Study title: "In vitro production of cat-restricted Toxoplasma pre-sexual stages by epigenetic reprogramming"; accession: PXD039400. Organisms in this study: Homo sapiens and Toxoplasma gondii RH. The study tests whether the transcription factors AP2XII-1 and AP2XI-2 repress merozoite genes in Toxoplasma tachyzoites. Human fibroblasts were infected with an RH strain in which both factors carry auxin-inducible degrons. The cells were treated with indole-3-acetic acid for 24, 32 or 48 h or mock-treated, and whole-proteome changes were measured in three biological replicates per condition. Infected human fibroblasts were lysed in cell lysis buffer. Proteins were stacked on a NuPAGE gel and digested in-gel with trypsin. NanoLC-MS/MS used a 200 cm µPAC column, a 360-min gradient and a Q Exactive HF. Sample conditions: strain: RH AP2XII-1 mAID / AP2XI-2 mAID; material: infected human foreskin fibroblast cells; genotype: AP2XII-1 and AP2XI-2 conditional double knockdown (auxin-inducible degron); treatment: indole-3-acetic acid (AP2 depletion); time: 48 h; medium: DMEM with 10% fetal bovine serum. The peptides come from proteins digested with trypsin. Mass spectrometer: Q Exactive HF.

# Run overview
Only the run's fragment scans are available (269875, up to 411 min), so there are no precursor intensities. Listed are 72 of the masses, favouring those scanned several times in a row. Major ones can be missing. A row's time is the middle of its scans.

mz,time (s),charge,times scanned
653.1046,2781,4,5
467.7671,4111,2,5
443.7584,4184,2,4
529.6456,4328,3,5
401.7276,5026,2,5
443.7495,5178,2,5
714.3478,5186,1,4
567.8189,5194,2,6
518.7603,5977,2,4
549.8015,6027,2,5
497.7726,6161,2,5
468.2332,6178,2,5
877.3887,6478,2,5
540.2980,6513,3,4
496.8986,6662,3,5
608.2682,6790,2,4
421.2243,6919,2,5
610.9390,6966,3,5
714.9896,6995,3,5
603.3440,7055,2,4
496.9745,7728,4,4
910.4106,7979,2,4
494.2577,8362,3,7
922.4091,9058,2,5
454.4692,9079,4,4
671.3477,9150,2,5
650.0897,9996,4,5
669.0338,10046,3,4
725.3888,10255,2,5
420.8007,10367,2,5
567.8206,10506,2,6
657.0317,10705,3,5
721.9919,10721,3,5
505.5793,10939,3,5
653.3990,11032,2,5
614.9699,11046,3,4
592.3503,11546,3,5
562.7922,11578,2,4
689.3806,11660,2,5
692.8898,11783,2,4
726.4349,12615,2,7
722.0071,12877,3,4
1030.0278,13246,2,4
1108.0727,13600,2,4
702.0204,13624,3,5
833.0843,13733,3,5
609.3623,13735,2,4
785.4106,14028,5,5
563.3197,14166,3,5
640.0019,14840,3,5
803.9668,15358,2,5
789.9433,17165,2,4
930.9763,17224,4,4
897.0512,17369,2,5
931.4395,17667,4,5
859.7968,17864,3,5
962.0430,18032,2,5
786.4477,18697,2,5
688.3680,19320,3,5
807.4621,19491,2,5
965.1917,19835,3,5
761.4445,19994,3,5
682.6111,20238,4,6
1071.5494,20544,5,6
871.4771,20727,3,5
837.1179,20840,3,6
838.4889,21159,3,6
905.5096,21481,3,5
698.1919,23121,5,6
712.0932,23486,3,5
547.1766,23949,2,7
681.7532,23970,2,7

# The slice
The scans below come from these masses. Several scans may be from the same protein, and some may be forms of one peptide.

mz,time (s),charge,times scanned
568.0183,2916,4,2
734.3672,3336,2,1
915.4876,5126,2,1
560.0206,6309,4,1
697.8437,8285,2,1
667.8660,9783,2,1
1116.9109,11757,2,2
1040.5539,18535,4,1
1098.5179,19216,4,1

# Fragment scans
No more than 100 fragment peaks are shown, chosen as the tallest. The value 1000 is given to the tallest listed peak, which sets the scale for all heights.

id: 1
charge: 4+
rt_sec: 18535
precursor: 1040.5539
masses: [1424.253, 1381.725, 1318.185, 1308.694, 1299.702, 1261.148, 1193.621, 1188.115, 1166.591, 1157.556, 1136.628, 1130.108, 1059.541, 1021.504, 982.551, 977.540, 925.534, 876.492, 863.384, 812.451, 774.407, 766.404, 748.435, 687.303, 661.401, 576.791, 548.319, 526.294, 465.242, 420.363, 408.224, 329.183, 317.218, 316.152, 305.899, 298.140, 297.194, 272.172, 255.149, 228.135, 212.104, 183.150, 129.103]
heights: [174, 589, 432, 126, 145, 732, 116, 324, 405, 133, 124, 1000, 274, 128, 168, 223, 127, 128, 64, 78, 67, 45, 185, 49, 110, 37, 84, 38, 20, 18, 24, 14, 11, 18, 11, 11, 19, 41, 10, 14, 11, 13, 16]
Fragment matches:
272.172  y2
548.319  y4
661.401  y5
748.435  y6
876.492  y7
977.540  y8
1130.108  y20²⁺
1261.148  y22²⁺
1381.725  y25²⁺
1059.541  y29³⁺
812.451  b8
925.534  b9
982.551  b10
1136.628  b12
1166.591  b34³⁺
1308.694  y23-H2O²⁺
212.104  int GPG
298.140  int SVE-H2O
316.152  int SVE
329.183  int QSI
Leading candidate: TGKPLSVELGPGIM[+15.9949]GAIFDGIQRPLSDISSQTQSIYIPR picked at isotope +1 0.85
Source protein: V-type proton ATPase catalytic subunit A (ATP6V1A, P38606, Homo sapiens)

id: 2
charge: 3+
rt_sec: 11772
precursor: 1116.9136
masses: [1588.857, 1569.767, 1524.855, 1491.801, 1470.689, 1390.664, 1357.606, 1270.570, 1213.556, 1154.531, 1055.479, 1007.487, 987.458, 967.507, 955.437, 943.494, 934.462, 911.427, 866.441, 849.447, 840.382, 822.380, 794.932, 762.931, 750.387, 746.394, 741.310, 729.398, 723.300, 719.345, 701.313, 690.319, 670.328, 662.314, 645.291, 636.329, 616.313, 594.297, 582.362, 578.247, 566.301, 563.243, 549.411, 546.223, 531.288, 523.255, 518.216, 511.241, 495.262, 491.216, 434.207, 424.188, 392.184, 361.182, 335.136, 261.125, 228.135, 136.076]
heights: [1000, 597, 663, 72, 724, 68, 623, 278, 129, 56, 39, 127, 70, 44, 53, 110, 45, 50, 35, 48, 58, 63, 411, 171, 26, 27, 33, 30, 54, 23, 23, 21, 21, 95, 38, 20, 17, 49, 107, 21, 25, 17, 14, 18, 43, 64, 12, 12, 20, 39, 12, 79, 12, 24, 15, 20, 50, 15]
Fragment matches:
582.362  y5
729.398  y6
967.507  y8
1491.801  y14
1588.857  y15
794.932  y15²⁺
228.135  b2
750.387  b6
849.447  b7
1524.855  y15-CH4SO
762.931  y15-CH4SO²⁺
424.188  int PYY
491.216  int PTYE
523.255  int VPYY
578.247  int PTYES
594.297  int PYYVA
741.310  int PTYESY
136.076  immonium Y
Leading candidate: INVPYYVAPTYESYVPPGGTVITHM[+15.9949]PPQIK picked at isotope +1 0.90
Source protein: Uncharacterized protein (BN1205_060270, B9PVX5, Toxoplasma gondii)

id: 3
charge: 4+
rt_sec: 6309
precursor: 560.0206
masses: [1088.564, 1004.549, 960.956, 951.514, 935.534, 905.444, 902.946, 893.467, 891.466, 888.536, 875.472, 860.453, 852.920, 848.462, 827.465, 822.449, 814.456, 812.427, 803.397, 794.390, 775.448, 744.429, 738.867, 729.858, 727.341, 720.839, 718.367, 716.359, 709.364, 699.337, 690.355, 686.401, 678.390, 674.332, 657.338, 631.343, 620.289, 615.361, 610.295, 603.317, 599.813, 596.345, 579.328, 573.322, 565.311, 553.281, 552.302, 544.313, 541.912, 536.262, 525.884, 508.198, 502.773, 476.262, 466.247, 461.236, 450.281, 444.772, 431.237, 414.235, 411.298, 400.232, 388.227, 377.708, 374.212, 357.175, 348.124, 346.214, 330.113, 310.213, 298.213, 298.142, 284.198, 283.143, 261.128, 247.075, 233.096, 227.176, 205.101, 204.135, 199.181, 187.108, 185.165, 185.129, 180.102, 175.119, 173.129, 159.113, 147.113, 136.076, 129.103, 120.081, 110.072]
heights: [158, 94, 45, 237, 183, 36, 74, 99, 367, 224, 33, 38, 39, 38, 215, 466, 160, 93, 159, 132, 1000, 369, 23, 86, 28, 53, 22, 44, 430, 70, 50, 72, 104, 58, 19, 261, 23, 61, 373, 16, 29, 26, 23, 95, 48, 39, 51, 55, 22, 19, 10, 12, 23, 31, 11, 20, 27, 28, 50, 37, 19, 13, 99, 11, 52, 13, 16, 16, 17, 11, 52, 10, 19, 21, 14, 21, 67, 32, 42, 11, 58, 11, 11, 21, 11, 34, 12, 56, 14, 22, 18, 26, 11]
Fragment matches:
175.119  y1
431.237  y4
544.313  y5
615.361  y6
686.401  y7
814.456  y8
951.514  y9
476.262  y9²⁺
1088.564  y10
674.332  y12²⁺
902.946  y16²⁺
187.108  b2
729.858  y13-NH3²⁺
794.390  y14-NH3²⁺
159.113  a2
110.072  immonium H
Leading candidate: SVMDTVEQMQHHQAAIAANR 0.99
Source protein: Uncharacterized protein (BN1205_060270, B9PVX5, Toxoplasma gondii)
Likely co-fragmented peptide: ILM[+15.9949]LGLDAAGK (2+, m/z 559.32): y1 147.113, y2 204.135, b2 227.176, b3 374.212, y5 461.236, y7 631.343, y8 744.429, y9 891.466, y10 1004.549

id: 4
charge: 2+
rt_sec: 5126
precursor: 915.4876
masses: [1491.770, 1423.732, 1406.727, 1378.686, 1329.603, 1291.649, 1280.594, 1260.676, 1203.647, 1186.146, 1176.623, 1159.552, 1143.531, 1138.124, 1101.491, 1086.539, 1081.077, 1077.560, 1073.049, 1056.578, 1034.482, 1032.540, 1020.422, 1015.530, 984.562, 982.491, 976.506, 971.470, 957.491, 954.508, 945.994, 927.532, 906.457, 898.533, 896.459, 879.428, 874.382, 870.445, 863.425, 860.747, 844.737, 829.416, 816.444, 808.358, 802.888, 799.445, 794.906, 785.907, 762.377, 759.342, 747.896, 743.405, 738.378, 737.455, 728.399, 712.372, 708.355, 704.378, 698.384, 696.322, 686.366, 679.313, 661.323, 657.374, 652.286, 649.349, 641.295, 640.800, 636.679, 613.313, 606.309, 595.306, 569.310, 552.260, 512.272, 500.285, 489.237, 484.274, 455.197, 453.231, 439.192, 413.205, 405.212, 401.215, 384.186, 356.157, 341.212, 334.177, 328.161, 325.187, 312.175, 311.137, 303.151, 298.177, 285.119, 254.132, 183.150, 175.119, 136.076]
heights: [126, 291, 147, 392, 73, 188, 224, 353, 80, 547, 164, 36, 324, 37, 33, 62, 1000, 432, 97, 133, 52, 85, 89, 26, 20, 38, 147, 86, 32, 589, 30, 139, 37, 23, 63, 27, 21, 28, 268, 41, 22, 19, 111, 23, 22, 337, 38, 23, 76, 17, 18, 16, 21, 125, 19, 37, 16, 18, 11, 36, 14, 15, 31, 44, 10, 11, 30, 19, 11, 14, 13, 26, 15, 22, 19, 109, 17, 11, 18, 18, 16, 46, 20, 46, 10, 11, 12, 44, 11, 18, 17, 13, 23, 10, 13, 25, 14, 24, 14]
Fragment matches: none made
Leading candidate: unknown
Several fragments fit a peptide of similar m/z: GIYAYGFEKPSAIQQR (2+, m/z 914.47): y1 175.119, b3 334.177, b4 405.212, y7 799.445, y8 927.532, y9 1056.578, y10 1203.647, y11 1260.676, y12 1423.732

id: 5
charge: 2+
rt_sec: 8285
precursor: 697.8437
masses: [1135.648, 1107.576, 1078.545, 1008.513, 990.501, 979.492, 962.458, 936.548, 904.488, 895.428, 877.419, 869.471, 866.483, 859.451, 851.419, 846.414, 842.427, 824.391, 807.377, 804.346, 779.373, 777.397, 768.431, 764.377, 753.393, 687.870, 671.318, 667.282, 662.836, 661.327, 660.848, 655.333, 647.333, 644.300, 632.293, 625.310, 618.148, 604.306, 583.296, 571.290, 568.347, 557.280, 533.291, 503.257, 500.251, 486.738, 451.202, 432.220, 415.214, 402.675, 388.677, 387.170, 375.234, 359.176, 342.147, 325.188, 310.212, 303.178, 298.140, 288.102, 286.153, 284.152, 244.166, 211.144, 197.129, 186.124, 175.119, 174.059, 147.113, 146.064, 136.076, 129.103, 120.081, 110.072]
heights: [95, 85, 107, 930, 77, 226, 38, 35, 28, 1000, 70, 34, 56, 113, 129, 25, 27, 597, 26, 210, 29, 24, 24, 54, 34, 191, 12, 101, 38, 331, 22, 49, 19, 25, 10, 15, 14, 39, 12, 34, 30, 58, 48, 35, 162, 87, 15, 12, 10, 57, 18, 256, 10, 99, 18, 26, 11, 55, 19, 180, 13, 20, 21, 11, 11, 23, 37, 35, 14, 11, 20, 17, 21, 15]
Fragment matches:
175.119  y1
303.178  y2
432.220  y3
503.257  y4
604.306  y5
661.327  y6
824.391  y7
895.428  y8
1008.513  y9
1107.576  y10
174.059  b1
288.102  b2
387.170  b3
500.251  b4
571.290  b5
286.153  y2-NH3
644.300  y6-NH3
877.419  y8-H2O
990.501  y9-H2O
146.064  a1
359.176  a3
136.076  immonium Y
Leading candidate: [+42.0106]-MNVLAYGTAEQR 0.99
Source protein: Uncharacterized protein (BN1205_060270, B9PVX5, Toxoplasma gondii)

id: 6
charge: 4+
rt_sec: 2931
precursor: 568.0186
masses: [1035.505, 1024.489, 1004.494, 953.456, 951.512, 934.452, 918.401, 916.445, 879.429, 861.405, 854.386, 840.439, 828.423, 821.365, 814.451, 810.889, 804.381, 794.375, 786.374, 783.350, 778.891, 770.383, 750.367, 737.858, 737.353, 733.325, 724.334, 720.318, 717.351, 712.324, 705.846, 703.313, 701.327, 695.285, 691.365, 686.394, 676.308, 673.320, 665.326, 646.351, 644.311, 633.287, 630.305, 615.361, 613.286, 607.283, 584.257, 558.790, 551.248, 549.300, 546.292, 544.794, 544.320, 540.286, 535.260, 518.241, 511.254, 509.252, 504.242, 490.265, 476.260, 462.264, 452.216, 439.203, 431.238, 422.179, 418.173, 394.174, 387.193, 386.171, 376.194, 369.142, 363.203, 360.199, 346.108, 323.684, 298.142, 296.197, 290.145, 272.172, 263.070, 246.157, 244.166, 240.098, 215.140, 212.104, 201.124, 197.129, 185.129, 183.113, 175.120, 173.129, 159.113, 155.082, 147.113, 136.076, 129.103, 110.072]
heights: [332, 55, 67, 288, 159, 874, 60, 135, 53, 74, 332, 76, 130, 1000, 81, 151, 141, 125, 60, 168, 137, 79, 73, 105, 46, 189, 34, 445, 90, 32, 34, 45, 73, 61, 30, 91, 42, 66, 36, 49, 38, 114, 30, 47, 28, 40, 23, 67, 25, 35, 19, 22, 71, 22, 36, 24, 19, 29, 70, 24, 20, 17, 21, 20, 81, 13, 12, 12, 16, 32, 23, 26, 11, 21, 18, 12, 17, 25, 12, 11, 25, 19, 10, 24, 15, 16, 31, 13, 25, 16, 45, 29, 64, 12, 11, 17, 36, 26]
Against scan 3, this peptide measures about 31.99 Da heavier. Recurring here: scan 3's y1, y4, y5, y6, y7, y8, y9 and y9²⁺.
Fragment matches:
175.120  y1
360.199  y3
431.238  y4
544.320  y5
615.361  y6
686.394  y7
814.451  y8
951.512  y9
476.260  y9²⁺
544.794  y10²⁺
810.889  y14²⁺
737.858  y13-NH3²⁺
778.891  y14-CH4SO²⁺
159.113  a2
110.072  immonium H
Leading candidate: SVM[+15.9949]DTVEQM[+15.9949]QHHQAAIAANR 0.90
Source protein: Uncharacterized protein (BN1205_060270, B9PVX5, Toxoplasma gondii)
Likely co-fragmented peptide: VTLTSEEEAR (2+, m/z 567.79): b2 201.124, y2 246.157, y4 504.242, y5 633.287, y6 720.318, y7 821.365, y8 934.452

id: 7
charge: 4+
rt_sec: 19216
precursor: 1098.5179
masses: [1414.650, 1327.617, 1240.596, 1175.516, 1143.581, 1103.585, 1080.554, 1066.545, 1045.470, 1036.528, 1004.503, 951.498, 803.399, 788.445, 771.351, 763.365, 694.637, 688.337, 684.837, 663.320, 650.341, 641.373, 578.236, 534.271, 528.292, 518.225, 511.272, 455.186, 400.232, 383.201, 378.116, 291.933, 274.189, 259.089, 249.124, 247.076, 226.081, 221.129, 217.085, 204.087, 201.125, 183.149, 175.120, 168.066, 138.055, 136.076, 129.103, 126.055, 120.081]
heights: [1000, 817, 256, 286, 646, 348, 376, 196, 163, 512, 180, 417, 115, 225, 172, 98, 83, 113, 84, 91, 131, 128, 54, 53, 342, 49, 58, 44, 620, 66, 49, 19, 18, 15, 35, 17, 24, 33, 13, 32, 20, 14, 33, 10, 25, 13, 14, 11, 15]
Fragment matches:
175.120  y1
400.232  y3
528.292  y4
641.373  y5
788.445  y6
1080.554  y8
1327.617  y10
1414.650  y11
249.124  b2
383.201  y3-NH3
518.225  b5-H2O
688.337  b7-H2O
221.129  a2
120.081  immonium F
136.076  immonium Y
Leading candidate: TFASEVATLTEADSQNVHEIYVAANTDVSSC[+57.0215]EYFLQPQR 0.90
Source protein: Uncharacterized protein (BN1205_060270, B9PVX5, Toxoplasma gondii)

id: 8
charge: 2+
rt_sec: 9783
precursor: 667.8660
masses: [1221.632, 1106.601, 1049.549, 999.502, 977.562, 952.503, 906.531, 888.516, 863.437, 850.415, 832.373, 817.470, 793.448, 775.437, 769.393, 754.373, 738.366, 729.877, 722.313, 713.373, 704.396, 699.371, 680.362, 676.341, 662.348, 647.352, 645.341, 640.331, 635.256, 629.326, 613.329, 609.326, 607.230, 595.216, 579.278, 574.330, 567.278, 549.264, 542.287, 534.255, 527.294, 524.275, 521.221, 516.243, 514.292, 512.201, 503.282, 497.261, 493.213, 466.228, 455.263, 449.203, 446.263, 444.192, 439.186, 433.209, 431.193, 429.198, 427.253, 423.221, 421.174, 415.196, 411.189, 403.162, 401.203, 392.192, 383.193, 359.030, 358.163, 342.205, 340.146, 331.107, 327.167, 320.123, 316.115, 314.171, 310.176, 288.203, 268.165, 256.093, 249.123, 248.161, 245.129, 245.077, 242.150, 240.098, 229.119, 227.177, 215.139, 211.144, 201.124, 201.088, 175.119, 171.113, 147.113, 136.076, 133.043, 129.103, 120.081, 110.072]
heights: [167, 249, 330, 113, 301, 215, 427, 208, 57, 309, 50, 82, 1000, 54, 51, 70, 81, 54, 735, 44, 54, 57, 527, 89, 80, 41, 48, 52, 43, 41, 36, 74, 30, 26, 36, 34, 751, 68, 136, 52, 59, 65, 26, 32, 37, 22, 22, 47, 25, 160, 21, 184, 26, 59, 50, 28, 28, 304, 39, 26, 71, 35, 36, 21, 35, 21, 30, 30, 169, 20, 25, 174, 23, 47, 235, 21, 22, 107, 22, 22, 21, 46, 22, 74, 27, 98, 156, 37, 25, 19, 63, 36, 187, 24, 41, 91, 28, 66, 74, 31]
Fragment matches:
147.113  y1
248.161  y2
466.228  y3
567.278  y4
680.362  y5
793.448  y6
906.531  y7
977.562  y8
1106.601  y9
1221.632  y10
229.119  b2
358.163  b3
429.198  b4
542.287  b5
129.103  y1-H2O
449.203  y3-NH3
549.264  y4-H2O
662.348  y5-H2O
775.437  y6-H2O
888.516  y7-H2O
411.189  b4-H2O
524.275  b5-H2O
201.124  a2
401.203  a4
514.292  a5
201.088  int EA
215.139  int IT
227.177  int IL
245.077  int DE
314.171  int EAI
316.115  int DEA
320.123  int TW[+31.9898]
403.162  int TW[+31.9898]T-H2O
415.196  int ITW[+31.9898]-H2O
421.174  int TW[+31.9898]T
427.253  int EAIL
433.209  int ITW[+31.9898]
534.255  int ITW[+31.9898]T
Leading candidate: IDEAILITW[+31.9898]TK 0.90
Source protein: Hexokinase-1 (HK1, P19367, Homo sapiens)

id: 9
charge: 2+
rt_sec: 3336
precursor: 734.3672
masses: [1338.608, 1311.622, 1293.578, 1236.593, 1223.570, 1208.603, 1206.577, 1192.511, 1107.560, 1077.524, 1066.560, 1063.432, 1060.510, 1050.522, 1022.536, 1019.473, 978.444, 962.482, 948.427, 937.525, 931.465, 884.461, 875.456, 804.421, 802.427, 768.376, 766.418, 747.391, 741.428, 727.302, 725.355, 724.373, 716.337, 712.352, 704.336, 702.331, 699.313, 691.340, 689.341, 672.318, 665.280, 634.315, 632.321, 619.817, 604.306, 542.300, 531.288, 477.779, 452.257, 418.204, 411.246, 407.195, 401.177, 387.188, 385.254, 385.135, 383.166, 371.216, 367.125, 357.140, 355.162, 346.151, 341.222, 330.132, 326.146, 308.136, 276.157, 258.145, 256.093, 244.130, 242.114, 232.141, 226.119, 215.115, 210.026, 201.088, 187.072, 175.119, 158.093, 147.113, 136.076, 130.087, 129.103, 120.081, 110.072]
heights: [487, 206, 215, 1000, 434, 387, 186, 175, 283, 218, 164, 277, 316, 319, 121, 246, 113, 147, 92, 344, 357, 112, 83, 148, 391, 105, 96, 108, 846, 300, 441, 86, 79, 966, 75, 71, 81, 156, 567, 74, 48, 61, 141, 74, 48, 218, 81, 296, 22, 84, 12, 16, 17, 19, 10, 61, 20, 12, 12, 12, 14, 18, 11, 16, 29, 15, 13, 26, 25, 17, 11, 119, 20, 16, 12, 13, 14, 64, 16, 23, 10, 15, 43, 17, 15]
Fragment matches:
175.119  y1
232.141  y2
418.204  y4
531.288  y5
741.428  y7
371.216  y7²⁺
477.779  y9²⁺
542.300  y10²⁺
256.093  b3
385.135  b4
727.302  b7
1050.522  b10
1236.593  b12
158.093  y1-NH3
215.115  y2-NH3
401.177  y4-NH3
937.525  y9-NH3
1066.560  y10-NH3
367.125  b4-H2O
357.140  a4
725.355  p-H2O²⁺
Leading candidate: TN[-17.0265]GEEGRPLLGEGR 0.70
Source protein: Rhoptry protein ROP1 (TGRH88_049170, A0A7J6JXY5, Toxoplasma gondii), if the peptide is right

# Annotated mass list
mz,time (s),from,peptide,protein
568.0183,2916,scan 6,SVM[+15.9949]DTVEQM[+15.9949]QHHQAAIAANR,Uncharacterized protein (B9PVX5)
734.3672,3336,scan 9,TN[-17.0265]GEEGRPLLGEGR (uncertain),"Rhoptry protein ROP1 (A0A7J6JXY5), if the peptide is right"
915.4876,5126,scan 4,not assigned,-
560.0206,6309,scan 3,SVMDTVEQMQHHQAAIAANR,Uncharacterized protein (B9PVX5)
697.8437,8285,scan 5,[+42.0106]-MNVLAYGTAEQR,Uncharacterized protein (B9PVX5)
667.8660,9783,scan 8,IDEAILITW[+31.9898]TK,HK1
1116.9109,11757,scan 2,INVPYYVAPTYESYVPPGGTVITHM[+15.9949]PPQIK picked at isotope +1,Uncharacterized protein (B9PVX5)
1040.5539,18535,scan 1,TGKPLSVELGPGIM[+15.9949]GAIFDGIQRPLSDISSQTQSIYIPR picked at isotope +1,ATP6V1A
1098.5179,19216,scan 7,TFASEVATLTEADSQNVHEIYVAANTDVSSC[+57.0215]EYFLQPQR,Uncharacterized protein (B9PVX5)

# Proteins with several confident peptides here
- Scans 2, 3, 5, 6 and 7: 4 peptides of Uncharacterized protein (BN1205_060270, B9PVX5, Toxoplasma gondii). These scans cover residues 1-101 of its 112 residues.